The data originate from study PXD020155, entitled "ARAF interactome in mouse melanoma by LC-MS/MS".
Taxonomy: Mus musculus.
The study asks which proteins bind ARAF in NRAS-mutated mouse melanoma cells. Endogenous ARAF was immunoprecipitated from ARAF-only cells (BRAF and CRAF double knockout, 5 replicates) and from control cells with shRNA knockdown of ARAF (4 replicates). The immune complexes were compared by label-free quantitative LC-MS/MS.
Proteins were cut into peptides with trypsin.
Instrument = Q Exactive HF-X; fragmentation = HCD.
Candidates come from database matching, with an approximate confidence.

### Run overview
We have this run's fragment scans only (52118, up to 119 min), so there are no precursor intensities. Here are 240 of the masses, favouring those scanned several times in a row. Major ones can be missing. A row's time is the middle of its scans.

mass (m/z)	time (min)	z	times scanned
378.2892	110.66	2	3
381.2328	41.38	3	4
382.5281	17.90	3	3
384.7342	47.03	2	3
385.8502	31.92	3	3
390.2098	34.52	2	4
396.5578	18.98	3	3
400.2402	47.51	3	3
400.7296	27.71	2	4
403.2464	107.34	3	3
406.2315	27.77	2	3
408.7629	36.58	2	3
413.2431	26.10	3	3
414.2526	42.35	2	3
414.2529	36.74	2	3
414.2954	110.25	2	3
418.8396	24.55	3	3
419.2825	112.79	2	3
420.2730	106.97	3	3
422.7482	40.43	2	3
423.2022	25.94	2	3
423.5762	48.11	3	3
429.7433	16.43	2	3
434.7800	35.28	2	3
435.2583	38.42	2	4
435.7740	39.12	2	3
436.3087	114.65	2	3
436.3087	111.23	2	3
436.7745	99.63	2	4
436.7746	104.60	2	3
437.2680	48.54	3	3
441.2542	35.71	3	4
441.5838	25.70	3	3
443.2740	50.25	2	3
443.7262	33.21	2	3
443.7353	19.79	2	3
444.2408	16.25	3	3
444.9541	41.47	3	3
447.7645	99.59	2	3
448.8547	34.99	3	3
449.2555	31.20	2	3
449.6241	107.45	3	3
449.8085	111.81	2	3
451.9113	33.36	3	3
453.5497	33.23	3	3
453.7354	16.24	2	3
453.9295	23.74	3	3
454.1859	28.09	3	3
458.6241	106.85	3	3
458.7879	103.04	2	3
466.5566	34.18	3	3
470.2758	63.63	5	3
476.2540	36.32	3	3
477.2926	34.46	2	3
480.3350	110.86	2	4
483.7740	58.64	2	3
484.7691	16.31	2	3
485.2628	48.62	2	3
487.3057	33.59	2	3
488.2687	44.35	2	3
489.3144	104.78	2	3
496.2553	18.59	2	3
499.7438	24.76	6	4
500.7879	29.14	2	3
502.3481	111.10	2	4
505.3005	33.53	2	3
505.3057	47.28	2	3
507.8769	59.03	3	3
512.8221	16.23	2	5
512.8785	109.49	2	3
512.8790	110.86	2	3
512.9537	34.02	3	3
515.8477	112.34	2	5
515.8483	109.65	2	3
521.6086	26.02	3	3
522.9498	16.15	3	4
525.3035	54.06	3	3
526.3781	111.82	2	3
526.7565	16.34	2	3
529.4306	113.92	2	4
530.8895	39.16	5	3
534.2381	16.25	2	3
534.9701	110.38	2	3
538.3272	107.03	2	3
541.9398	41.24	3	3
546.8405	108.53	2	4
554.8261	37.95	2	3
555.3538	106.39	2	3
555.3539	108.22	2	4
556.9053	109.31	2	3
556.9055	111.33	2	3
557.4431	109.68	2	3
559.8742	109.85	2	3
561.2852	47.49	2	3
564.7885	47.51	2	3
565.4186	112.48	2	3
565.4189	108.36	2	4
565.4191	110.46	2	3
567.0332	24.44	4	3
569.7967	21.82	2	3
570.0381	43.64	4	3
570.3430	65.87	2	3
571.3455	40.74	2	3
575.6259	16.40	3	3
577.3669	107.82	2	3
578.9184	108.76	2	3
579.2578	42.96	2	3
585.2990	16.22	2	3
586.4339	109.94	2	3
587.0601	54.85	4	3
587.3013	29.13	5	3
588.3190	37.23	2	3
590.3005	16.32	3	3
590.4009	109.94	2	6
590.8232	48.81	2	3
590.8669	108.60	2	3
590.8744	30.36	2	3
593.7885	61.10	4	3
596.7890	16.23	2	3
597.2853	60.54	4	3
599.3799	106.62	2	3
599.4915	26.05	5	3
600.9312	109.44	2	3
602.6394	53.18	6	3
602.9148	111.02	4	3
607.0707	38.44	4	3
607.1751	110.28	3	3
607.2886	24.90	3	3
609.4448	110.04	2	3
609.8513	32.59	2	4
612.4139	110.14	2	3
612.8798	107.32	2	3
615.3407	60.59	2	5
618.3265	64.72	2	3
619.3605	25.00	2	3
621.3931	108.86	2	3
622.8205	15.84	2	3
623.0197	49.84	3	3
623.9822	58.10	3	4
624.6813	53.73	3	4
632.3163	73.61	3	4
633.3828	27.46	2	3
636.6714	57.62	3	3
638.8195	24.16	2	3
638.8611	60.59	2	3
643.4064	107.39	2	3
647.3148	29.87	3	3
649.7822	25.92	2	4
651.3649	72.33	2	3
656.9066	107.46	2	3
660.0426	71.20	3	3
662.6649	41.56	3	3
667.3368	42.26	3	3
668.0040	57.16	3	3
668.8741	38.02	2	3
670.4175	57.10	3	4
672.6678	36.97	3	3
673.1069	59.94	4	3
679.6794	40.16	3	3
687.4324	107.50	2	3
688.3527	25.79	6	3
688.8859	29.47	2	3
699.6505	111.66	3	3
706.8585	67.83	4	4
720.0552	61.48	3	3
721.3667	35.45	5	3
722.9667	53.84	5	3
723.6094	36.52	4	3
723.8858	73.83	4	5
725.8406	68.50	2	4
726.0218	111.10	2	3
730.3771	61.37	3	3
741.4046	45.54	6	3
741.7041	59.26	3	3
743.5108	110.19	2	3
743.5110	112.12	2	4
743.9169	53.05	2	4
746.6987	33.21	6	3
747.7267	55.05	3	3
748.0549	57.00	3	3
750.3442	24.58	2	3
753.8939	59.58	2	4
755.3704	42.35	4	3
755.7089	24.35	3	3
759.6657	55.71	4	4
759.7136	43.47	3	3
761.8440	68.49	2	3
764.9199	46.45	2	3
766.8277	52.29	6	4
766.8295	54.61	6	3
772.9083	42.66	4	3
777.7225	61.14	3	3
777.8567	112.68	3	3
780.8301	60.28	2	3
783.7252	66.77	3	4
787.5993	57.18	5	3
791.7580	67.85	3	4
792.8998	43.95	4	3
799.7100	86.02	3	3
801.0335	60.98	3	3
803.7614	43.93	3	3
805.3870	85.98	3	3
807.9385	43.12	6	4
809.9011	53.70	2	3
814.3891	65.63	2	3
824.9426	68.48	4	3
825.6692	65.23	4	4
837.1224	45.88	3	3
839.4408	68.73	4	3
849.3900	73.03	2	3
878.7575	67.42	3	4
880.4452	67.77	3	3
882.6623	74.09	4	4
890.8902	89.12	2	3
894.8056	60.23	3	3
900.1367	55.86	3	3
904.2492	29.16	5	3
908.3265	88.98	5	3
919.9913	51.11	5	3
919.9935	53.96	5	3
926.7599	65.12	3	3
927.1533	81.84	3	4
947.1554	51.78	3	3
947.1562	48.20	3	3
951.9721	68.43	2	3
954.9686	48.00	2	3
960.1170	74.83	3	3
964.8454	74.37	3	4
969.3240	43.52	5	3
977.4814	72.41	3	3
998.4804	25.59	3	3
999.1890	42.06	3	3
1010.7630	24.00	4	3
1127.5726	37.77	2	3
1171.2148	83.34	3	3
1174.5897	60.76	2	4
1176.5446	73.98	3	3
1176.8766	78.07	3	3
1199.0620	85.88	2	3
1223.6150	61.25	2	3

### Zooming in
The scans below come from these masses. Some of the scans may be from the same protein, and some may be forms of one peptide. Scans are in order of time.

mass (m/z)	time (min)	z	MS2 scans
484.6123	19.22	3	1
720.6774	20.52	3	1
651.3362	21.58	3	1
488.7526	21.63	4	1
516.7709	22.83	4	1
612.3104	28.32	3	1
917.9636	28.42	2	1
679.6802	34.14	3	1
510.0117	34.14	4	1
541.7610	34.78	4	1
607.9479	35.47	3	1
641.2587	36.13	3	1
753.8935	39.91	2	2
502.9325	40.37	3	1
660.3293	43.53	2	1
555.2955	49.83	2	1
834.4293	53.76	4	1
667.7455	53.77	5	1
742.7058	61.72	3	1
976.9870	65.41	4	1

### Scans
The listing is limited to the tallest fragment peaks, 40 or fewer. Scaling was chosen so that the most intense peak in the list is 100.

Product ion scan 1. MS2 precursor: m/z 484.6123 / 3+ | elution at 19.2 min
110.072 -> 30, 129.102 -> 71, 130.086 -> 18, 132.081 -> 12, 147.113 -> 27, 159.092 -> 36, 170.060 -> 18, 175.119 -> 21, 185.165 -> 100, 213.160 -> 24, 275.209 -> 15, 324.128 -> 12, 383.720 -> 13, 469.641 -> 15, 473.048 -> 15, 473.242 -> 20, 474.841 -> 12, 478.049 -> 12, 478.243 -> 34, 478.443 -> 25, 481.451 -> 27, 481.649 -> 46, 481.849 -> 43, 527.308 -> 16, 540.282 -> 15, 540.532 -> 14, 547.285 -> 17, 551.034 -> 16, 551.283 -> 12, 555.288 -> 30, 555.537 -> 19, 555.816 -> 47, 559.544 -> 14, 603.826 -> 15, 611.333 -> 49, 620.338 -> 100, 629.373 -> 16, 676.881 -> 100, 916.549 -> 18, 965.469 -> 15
Fragment ions: H immonium 110.072 | y1-H2O 129.102 | y1-NH3 130.086 | y1 147.113 | a2 185.165 | b2 213.160 | y2 275.209 | internal EGH 324.128 | y9 2+ 527.308 | y10 2+ 555.816 | y11-H2O 2+ 611.333 | y11 2+ 620.338 | y12 2+ 676.881 | y8 916.549
Sequence: VLEGHAEKEALKK
Probability: 0.99

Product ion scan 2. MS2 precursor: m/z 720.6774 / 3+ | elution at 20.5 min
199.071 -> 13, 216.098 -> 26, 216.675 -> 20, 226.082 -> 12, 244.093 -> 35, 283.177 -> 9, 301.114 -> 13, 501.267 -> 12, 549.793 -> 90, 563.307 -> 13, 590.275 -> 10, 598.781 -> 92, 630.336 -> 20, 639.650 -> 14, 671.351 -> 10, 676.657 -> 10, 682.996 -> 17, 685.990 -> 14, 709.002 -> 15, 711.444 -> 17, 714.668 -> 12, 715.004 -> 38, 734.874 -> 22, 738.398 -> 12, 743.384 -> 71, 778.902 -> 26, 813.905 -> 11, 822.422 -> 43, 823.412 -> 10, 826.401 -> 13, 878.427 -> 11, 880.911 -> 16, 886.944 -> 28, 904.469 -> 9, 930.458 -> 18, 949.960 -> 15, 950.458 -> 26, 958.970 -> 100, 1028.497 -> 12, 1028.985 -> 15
Fragment ions: a2 216.098 | b2-H2O 226.082 | b2 244.093 | b3 301.114 | y10 2+ 630.336 | y17 3+ 639.650 | parent-H2O 3+ 714.668 | parent-NH3 3+ 715.004 | y12-NH3 2+ 734.874 | y12 2+ 743.384 | y13 2+ 778.902 | y14-NH3 2+ 813.905 | y14 2+ 822.422 | y15-NH3 2+ 878.427 | y15 2+ 886.944 | y16 2+ 930.458 | y17-H2O 2+ 949.960 | y17-NH3 2+ 950.458 | y17 2+ 958.970
Sequence: NEGSESAPEGQAQQRRPYR
Probability: 0.90

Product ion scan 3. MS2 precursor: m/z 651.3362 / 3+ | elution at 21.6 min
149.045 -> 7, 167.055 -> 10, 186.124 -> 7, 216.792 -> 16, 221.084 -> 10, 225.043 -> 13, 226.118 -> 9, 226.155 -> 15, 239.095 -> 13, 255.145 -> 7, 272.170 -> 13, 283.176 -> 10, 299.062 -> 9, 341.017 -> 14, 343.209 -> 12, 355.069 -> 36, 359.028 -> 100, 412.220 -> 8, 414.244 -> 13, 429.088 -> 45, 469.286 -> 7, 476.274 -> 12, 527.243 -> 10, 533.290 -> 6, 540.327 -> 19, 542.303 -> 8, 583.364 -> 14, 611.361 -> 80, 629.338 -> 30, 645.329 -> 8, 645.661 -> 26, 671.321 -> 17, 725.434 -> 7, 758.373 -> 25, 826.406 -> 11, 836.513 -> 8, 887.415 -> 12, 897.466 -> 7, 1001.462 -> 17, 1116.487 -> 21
Fragment ions: internal PK 226.155 | y2-NH3 255.145 | y2 272.170 | y3 343.209 | internal APKD 412.220 | y4 414.244 | b4 469.286 | b9 2+ 476.274 | b10 2+ 533.290 | b5 540.327 | y5 542.303 | a6 583.364 | b6 611.361 | y6 629.338 | parent-H2O 3+ 645.329 | parent-NH3 3+ 645.661 | y12 2+ 671.321 | y7 758.373 | b8 836.513 | y8 887.415 | y9 1001.462 | y10 1116.487
Sequence: VRNVAAPKDNEESQAAPR
Probability: 0.99

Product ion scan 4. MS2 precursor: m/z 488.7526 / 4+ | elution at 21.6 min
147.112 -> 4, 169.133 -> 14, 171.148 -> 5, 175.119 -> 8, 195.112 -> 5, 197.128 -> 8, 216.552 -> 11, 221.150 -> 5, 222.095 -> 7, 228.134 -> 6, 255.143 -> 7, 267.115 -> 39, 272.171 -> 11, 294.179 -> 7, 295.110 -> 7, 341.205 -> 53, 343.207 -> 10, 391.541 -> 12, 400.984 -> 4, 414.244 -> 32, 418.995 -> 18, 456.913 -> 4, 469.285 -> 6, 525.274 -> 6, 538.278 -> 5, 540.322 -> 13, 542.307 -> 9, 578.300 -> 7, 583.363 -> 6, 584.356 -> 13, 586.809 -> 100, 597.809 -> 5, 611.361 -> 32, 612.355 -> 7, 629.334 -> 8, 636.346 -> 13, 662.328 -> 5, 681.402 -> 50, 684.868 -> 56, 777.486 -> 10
Same neutral mass as scan 3, at another charge and at about the same time. The peaks in common include scan 3's b4, b5, b6, y2, y3, y4, y5 and y6.
Fragment ions: y1 175.119 | y2-NH3 255.143 | y2 272.171 | y3 343.207 | y4 414.244 | b4 469.285 | y5-NH3 525.274 | b5 540.322 | y5 542.307 | a6 583.363 | b11 2+ 597.809 | b6 611.361 | y6 629.334 | b12 2+ 662.328
Sequence: VRNVAAPKDNEESQAAPR
Probability: 0.99

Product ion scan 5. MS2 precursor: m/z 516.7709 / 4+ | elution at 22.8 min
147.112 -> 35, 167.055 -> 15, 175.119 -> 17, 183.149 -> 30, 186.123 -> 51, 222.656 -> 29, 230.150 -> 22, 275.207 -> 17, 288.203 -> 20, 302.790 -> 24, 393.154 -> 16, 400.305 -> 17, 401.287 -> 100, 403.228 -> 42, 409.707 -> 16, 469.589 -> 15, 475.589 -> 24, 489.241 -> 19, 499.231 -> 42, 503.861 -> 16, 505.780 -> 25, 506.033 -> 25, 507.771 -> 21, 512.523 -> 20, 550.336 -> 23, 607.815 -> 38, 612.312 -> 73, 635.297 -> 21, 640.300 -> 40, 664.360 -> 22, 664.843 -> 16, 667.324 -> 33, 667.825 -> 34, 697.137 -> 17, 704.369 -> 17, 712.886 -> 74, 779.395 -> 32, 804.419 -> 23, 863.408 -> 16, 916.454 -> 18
Fragment ions: y1 147.112 | b2 230.150 | y2 275.207 | y13 3+ 475.589 | parent-NH3 4+ 512.523 | y5 550.336 | y11 2+ 607.815 | y17 3+ 612.312 | b6 640.300 | y12 2+ 664.360 | y13-NH3 2+ 704.369 | y13 2+ 712.886 | y7 779.395 | y8 916.454
Sequence: TKDASHPLGLQHNDGAFKK
Probability: 0.99

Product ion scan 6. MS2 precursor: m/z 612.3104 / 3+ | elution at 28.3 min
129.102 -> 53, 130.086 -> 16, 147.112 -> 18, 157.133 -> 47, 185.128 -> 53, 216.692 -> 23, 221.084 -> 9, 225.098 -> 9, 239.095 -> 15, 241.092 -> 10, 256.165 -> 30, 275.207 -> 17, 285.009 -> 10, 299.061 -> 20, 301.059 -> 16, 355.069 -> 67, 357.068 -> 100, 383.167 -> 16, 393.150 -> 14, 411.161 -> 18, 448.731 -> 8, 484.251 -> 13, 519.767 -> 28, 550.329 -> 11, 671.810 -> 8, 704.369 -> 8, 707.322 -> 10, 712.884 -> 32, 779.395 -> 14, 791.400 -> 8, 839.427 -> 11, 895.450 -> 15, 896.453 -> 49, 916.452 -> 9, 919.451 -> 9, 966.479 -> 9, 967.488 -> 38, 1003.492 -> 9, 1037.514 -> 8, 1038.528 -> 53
Compared with scan 5, the neutral mass is about 229.15 Da lighter. The peaks in common include scan 5's y1, y2, y5, y7, y8 and y13 2+. Moved by the same mass: that scan's b6 to 411.161 (b4 here).
Fragment ions: y1-H2O 129.102 | y1-NH3 130.086 | y1 147.112 | y2 275.207 | a4 383.167 | b4-H2O 393.150 | b4 411.161 | b10-H2O 2+ 519.767 | y5 550.329 | b13 2+ 671.810 | y13-NH3 2+ 704.369 | b14 2+ 707.322 | y13 2+ 712.884 | y7 779.395 | b8 791.400 | y8 916.452 | b9 919.451 | b10-H2O 1038.528
Sequence: DASHPLGLQHNDGAFKK
Probability: 0.99

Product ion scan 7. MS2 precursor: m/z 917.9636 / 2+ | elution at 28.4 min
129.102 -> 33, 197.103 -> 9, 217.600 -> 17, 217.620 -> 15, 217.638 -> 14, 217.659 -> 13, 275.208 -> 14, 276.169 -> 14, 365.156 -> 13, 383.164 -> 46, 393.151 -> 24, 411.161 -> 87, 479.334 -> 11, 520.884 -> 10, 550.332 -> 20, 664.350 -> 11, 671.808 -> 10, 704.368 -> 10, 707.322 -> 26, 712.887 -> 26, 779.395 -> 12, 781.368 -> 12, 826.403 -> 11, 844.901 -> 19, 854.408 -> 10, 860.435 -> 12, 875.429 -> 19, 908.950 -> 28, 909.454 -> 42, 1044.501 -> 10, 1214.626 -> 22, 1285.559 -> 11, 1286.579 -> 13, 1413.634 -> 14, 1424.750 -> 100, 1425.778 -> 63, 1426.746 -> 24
Same neutral mass as scan 6, in a different charge state and at about the same time. The peaks in common include that scan's b4, b13 2+, b14 2+, y2, y5, y7 and y13 2+.
Fragment ions: y1-H2O 129.102 | y2 275.208 | internal FK 276.169 | a4 383.164 | b4-H2O 393.151 | b4 411.161 | y5 550.332 | y12 2+ 664.350 | b13 2+ 671.808 | y13-NH3 2+ 704.368 | b14 2+ 707.322 | y13 2+ 712.887 | y7 779.395 | b16 2+ 844.901 | y16 2+ 860.435 | parent-H2O 2+ 908.950 | parent-NH3 2+ 909.454 | y9 1044.501 | y11 1214.626 | b12 1285.559 | b14 1413.634 | y13 1424.750
Sequence: DASHPLGLQHNDGAFKK
Probability: 0.99

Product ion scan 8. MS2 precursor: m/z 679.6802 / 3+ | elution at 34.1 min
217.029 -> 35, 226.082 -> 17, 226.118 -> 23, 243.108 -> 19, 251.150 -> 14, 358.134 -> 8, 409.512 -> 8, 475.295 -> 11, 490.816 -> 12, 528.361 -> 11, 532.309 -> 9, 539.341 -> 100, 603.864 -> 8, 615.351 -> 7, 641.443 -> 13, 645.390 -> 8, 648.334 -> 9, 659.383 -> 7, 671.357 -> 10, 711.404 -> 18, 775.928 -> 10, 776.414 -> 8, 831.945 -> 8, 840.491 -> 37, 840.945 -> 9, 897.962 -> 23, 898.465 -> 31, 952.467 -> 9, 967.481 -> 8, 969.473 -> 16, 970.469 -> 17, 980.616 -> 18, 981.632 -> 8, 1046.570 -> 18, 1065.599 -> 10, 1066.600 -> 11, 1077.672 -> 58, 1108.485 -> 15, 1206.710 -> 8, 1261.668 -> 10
Fragment ions: b2-NH3 226.082 | b2 243.108 | b3 358.134 | y8 2+ 490.816 | y4 528.361 | y9 2+ 539.341 | y10 2+ 603.864 | y5 641.443 | y11-NH3 2+ 659.383 | y12 2+ 711.404 | y13 2+ 775.928 | y14-NH3 2+ 831.945 | y15 2+ 897.962 | y15 2+ M+1 898.465 | y8 980.616 | y9 1077.672 | y10 1206.710
Sequence: NQDEESQEPPELLKRPK
Probability: 0.99

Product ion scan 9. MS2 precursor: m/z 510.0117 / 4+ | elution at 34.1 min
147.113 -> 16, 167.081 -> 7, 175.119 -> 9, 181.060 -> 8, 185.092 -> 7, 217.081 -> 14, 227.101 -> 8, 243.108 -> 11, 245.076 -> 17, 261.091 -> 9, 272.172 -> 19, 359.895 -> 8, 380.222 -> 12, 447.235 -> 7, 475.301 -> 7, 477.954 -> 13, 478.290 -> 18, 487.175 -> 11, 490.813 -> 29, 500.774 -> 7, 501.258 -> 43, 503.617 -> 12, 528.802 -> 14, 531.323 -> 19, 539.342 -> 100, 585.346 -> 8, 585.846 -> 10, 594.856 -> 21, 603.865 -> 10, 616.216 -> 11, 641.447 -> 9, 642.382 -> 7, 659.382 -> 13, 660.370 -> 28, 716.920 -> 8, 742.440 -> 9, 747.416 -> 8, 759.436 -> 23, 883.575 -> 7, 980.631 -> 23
The same neutral mass as scan 8, in a different charge state and at about the same time. The peaks in common include scan 8's b2, y5, y8, y8 2+, y9 2+ and y10 2+.
Fragment ions: y1 147.113 | internal ES 217.081 | internal EP 227.101 | b2 243.108 | internal DE 245.076 | y9 3+ 359.895 | b4 487.175 | y8 2+ 490.813 | y9 2+ 539.342 | y10-H2O 2+ 594.856 | y10 2+ 603.865 | b5 616.216 | y5 641.447 | y11-NH3 2+ 659.382 | y7 883.575 | y8 980.631
Sequence: NQDEESQEPPELLKRPK
Probability: 0.99

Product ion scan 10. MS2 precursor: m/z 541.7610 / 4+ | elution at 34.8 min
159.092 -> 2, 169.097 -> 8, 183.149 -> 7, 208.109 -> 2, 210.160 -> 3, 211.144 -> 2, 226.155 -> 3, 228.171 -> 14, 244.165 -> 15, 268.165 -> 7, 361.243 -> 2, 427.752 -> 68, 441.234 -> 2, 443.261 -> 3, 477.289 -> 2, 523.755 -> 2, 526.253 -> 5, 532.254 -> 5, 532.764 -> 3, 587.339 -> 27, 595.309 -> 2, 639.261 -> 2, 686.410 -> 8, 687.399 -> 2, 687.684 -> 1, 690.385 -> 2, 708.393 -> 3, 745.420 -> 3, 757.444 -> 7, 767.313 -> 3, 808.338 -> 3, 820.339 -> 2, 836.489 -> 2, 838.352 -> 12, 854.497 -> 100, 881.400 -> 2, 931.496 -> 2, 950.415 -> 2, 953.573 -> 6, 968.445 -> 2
Fragment ions: W immonium 159.092 | y6 745.420 | y7 931.496
Sequence: GSERPSSSSGSDVWAEERIK
Probability: 0.60
Probable second peptide in the scan: KVPAVPETLK (2+, m/z 541.33): b2 228.171 | y3 361.243 | y5 587.339 | y6 686.410 | y7 757.444 | y8 854.497 | y9 953.573

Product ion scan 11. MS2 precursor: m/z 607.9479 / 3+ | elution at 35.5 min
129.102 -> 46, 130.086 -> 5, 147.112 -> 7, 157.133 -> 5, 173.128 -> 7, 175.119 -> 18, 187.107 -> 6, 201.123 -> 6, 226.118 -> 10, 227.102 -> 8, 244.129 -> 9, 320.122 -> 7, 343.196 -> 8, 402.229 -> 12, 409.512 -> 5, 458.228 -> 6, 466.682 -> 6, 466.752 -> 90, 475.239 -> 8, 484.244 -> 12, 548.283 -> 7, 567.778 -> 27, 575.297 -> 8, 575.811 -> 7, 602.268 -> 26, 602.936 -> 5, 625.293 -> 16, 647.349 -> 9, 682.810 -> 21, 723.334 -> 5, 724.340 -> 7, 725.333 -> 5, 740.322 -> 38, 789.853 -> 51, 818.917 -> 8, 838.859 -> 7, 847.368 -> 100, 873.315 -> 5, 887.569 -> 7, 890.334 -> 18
Fragment ions: y1 175.119 | b2-H2O 226.118 | b2-NH3 227.102 | b2 244.129 | b3 343.196 | y6 2+ 402.229 | b4 458.228 | y7 2+ 466.752 | y4 548.283 | y9 2+ 567.778 | parent-NH3 3+ 602.268 | y10 2+ 625.293 | y5 647.349 | y11 2+ 682.810 | y12 2+ 740.322 | y13 2+ 789.853 | y14-NH3 2+ 838.859 | y14 2+ 847.368 | b8-NH3 873.315 | b8 890.334
Sequence: KDVDDDSDERVLMER
Probability: 0.99

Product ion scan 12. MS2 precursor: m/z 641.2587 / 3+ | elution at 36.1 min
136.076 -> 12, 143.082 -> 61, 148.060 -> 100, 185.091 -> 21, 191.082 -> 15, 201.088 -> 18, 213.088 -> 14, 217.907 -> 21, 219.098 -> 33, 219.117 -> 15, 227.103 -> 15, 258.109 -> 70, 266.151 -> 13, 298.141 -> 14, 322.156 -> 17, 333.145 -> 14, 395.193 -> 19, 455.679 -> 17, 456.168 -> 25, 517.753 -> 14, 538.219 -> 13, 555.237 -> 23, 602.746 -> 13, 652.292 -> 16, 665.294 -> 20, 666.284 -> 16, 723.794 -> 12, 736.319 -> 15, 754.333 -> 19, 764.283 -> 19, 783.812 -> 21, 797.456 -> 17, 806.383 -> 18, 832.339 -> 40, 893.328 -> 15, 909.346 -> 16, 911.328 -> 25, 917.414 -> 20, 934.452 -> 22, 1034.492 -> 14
Fragment ions: b2 143.082 | y1 148.060 | y2-H2O 201.088 | y2 219.098 | b3 258.109 | internal PPA 266.151 | internal PAE 298.141 | y4 333.145 | internal PPAE 395.193 | b7 652.292 | y9-H2O 893.328 | y9 911.328
Sequence: AADPPAENSSAPEAEQGGAE with an aluminium ion in place of three protons (+23.958 Da); the site is not settled
Probability: 0.40

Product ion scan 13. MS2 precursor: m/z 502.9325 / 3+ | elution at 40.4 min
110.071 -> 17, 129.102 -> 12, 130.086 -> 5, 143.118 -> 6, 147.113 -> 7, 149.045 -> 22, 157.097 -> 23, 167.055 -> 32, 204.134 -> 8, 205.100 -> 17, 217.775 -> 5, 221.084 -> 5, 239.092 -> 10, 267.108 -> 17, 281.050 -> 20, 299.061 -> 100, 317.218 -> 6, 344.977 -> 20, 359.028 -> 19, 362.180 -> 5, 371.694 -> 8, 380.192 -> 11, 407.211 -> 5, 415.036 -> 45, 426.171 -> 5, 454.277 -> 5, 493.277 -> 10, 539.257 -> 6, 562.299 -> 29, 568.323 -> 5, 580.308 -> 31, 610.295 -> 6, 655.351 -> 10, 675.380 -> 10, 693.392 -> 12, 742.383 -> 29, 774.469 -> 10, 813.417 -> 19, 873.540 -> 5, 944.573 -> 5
Fragment ions: y1-H2O 129.102 | y1-NH3 130.086 | y1 147.113 | a2 205.100 | y7 774.469 | y8 873.540 | y9 944.573
Sequence: TMNSEAVSGLKIEK
Probability: 0.90
Probable second peptide in the scan: HELLSLASSNHLGK (3+, m/z 502.61): y2 204.134 | b2 267.108 | y3 317.218 | b3 380.192 | y4 454.277 | b4 493.277 | y5 568.323 | b5 580.308 | y6 655.351 | b6 693.392 | y7 742.383 | y8 813.417

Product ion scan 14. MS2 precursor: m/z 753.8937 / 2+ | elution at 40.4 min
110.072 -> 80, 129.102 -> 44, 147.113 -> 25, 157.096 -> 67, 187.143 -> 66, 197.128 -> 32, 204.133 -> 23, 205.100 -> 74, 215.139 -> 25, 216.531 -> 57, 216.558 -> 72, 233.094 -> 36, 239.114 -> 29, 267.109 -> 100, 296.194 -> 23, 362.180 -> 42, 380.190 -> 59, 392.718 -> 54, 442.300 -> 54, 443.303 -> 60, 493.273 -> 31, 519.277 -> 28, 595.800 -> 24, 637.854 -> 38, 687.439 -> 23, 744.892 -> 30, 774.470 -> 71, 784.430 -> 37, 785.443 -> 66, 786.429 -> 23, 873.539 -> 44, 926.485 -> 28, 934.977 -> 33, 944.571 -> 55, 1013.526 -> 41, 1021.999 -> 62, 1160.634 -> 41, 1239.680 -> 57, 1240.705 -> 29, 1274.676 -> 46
Same neutral mass as scan 13, at another charge and at about the same time. Shared peaks include that scan's y1, y7, y8 and y9.
Fragment ions: y1-H2O 129.102 | y1 147.113 | a2 205.100 | b2 233.094 | y12 2+ 637.854 | y6 687.439 | parent-H2O 2+ 744.892 | y7 774.470 | y8 873.539 | y9 944.571 | y11 1160.634 | y12 1274.676
Sequence: TMNSEAVSGLKIEK
Probability: 0.99

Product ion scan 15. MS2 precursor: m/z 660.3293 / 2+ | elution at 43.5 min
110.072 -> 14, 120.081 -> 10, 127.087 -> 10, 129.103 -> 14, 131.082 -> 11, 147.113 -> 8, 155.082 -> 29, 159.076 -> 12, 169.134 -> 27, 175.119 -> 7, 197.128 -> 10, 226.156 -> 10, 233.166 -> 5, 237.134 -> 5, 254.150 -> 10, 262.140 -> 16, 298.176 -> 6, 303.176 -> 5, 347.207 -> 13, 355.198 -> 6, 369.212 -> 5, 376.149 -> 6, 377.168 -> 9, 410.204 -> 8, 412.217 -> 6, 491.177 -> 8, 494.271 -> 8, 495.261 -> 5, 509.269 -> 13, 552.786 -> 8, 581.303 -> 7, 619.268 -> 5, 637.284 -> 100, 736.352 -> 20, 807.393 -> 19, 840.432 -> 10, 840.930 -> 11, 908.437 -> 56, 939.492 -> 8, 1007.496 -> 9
Fragment ions: internal GP-CO 127.087 | y1-H2O 129.103 | a2 131.082 | y1 147.113 | internal GP 155.082 | b2 159.076 | internal PV-CO 169.134 | internal PV 197.128 | internal GPV 254.150 | y2 262.140 | internal PVT 298.176 | internal GPVT 355.198 | internal PVTA 369.212 | internal PYD 376.149 | y3 377.168 | b5 412.217 | internal PYDD 491.177 | b6-H2O 495.261 | y10 2+ 552.786 | y11 2+ 581.303 | y5-H2O 619.268 | y5 637.284 | y6 736.352 | y7 807.393 | y8 908.437 | y9 1007.496
Sequence: SAGPVTAVPYDDK
Probability: 0.99

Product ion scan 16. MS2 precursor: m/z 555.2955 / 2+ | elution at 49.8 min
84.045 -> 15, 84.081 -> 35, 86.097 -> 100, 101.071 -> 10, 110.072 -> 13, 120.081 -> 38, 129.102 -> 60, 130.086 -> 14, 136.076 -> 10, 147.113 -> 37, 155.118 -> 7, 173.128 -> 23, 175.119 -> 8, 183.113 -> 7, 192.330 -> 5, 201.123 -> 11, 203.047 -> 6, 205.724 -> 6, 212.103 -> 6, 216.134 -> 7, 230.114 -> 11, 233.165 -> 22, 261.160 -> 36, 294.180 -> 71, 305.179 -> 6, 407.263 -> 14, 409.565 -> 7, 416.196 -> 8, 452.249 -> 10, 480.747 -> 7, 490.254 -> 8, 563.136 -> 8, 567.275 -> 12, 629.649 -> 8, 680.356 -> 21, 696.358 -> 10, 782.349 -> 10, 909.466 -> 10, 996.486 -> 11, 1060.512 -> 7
Fragment ions: Q-NH3 immonium 84.045 | K-NH3 immonium 84.081 | L/I immonium 86.097 | Q immonium 101.071 | F immonium 120.081 | y1-H2O 129.102 | y1-NH3 130.086 | y1 147.113 | a2 173.128 | b2-H2O 183.113 | b2 201.123 | internal TQ-H2O 212.103 | y2-H2O 216.134 | internal TQ 230.114 | y3 305.179 | y4 452.249 | y5 567.275 | y6 680.356 | y8 909.466 | y9 996.486
Sequence: ISTQLDFASK
Probability: 0.99

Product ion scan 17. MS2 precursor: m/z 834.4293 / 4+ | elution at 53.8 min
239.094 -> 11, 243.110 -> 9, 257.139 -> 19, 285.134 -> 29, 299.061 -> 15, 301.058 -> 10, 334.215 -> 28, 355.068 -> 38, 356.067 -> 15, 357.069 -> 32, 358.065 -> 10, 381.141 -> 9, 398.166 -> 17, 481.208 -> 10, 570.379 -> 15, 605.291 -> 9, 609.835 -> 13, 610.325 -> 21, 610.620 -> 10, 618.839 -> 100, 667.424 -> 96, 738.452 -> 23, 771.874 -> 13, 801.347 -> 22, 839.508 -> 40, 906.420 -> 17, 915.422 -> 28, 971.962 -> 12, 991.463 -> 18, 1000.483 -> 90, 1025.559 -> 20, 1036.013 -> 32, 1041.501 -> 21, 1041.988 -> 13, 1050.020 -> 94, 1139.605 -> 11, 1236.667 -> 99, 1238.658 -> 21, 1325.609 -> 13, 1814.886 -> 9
Fragment ions: a2 257.139 | b2 285.134 | y6 2+ 334.215 | internal PNGE 398.166 | y5 570.379 | y12-H2O 2+ 609.835 | y12-NH3 2+ 610.325 | b16 3+ 610.620 | y12 2+ 618.839 | y6 667.424 | y7 738.452 | b7 801.347 | y8 839.508 | b16-H2O 2+ 906.420 | b16 2+ 915.422 | b17 2+ 971.962 | b18-H2O 2+ 991.463 | b18 2+ 1000.483 | y10 1025.559 | b19-NH3 2+ 1041.501 | b19 2+ 1050.020 | y11 1139.605 | y12 1236.667 | b25-H2O 2+ 1325.609
Sequence: HFSVNTDYPRPVQSNSLGVPNGETAPPLKGR
Probability: 0.90

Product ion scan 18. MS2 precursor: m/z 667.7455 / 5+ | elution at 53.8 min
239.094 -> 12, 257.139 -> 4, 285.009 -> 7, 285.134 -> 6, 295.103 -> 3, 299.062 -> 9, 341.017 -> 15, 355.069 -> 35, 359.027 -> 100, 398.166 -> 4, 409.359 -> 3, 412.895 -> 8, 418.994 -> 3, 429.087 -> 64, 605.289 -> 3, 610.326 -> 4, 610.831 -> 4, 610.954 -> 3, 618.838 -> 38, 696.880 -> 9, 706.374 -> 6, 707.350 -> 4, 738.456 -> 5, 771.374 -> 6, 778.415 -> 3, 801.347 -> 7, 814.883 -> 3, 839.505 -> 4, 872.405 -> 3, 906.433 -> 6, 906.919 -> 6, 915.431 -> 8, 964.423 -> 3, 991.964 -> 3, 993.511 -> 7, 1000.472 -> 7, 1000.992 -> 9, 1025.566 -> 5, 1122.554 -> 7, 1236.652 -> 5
The same neutral mass as scan 17, at another charge and at about the same time. Shared peaks include scan 17's b7, b16 2+, b18 2+, y7, y8, y10, y12 and y12 2+.
Fragment ions: a2 257.139 | b2 285.134 | internal PNGE 398.166 | y12 3+ 412.895 | y12-NH3 2+ 610.326 | y12-NH3 2+ M+1 610.831 | y12 2+ 618.838 | y14 2+ 696.880 | b12 2+ 707.350 | y7 738.456 | b13 2+ 771.374 | b7 801.347 | b14 2+ 814.883 | y8 839.505 | b16-H2O 2+ 906.433 | b16-NH3 2+ 906.919 | b16 2+ 915.431 | b8 964.423 | b18-NH3 2+ 991.964 | b18 2+ 1000.472 | y10 1025.566 | y12 1236.652
Sequence: HFSVNTDYPRPVQSNSLGVPNGETAPPLKGR
Probability: 0.90

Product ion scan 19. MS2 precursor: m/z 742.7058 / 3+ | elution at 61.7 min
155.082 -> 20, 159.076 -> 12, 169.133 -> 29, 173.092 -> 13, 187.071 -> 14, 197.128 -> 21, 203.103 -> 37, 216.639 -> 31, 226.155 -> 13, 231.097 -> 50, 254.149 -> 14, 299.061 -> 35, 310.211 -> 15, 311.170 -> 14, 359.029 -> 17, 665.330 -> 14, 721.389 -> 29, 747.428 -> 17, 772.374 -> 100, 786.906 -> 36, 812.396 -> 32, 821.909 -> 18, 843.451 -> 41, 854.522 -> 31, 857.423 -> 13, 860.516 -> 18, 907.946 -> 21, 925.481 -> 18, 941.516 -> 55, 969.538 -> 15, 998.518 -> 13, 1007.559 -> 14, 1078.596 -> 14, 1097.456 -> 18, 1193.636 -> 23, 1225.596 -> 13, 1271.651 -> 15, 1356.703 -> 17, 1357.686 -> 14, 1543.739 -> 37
Fragment ions: b2 159.076 | y2-H2O 226.155 | internal GPV 254.149 | y6 665.330 | y13 2+ 772.374 | y7 812.396 | y14 2+ 821.909 | y15 2+ 857.423 | y16 2+ 907.946 | y8 925.481 | y13 1543.739
Sequence: SAGPVTAVPYDDKIFYNSGPK
Probability: 0.90

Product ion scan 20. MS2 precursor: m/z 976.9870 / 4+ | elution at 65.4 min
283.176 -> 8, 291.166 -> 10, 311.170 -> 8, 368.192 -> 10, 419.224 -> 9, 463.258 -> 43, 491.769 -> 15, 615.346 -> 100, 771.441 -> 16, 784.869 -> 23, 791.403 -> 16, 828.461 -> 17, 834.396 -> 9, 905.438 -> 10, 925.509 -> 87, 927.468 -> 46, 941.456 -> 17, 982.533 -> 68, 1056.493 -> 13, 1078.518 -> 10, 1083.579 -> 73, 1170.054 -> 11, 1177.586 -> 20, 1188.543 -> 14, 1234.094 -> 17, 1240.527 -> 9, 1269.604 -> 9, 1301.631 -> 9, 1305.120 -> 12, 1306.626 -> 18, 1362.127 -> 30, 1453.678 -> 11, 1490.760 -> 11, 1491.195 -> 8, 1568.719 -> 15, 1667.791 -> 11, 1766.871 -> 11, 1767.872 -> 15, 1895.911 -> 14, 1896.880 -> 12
Fragment ions: y3 291.166 | internal PGGV 311.170 | y4 419.224 | y10 2+ 463.258 | y11 2+ 491.769 | y6 615.346 | y8 771.441 | b14 2+ 784.869 | b7 791.403 | y9 828.461 | b15 2+ 834.396 | y10 925.509 | b27 3+ 941.456 | y11 982.533 | b10 1078.518 | y12 1083.579 | b11 1177.586 | b23 2+ 1234.094 | b24 2+ 1269.604 | b25 2+ 1305.120 | b12 1306.626 | b14 1568.719 | b15 1667.791 | b16 1766.871 | b16 M+1 1767.872 | b17 1895.911
Sequence: YLRSVGDGETVEFDVVEGEKGAEAANVTGPGGVPVQGSK
Probability: 0.99

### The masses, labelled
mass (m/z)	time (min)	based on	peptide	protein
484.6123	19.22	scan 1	VLEGHAEKEALKK	Ssb
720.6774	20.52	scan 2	NEGSESAPEGQAQQRRPYR	Ybx1
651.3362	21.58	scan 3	VRNVAAPKDNEESQAAPR	Tdrd3
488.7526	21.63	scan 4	VRNVAAPKDNEESQAAPR	Tdrd3
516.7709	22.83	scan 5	TKDASHPLGLQHNDGAFKK	Tdrd3
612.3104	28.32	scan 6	DASHPLGLQHNDGAFKK	Tdrd3
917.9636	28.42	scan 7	DASHPLGLQHNDGAFKK	Tdrd3
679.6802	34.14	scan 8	NQDEESQEPPELLKRPK	Abcf1
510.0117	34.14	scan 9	NQDEESQEPPELLKRPK	Abcf1
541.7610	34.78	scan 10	GSERPSSSSGSDVWAEERIK (uncertain)	Tdrd3, if the peptide is right
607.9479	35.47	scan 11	KDVDDDSDERVLMER	Abcf1
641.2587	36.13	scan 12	AADPPAENSSAPEAEQGGAE plus an aluminium ion in place of three protons (+23.958 Da), site not determined (only a guess)	Ybx1, if the peptide is right
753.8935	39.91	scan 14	TMNSEAVSGLKIEK	Tdrd3
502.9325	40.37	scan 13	TMNSEAVSGLKIEK	Tdrd3
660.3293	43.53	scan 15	SAGPVTAVPYDDK	Tdrd3
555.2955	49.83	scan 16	ISTQLDFASK	Tpr
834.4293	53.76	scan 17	HFSVNTDYPRPVQSNSLGVPNGETAPPLKGR	Tdrd3
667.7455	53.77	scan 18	HFSVNTDYPRPVQSNSLGVPNGETAPPLKGR	Tdrd3
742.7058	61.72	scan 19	SAGPVTAVPYDDKIFYNSGPK	Tdrd3
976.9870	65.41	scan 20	YLRSVGDGETVEFDVVEGEKGAEAANVTGPGGVPVQGSK	Ybx1

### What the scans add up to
- Scans 2 and 20: 2 peptides of Y-box-binding protein 1 (Ybx1, P62960). These scans cover residues 97-135 and 169-187 of its 322 residues. Scan 12 may belong here too.
- Scans 3, 4, 5, 6, 7, 13, 14, 15, 17, 18 and 19: 7 peptides of Tudor domain-containing protein 3 (Tdrd3, Q91W18). These scans cover residues 76-93, 480-498, 553-597 and 604-624 of its 743 residues. Scan 10 may belong here too.
- Scans 8, 9 and 11: 2 peptides of ATP-binding cassette sub-family F member 1 (Abcf1, Q6P542). These scans cover residues 84-98 and 582-598 of its 837 residues.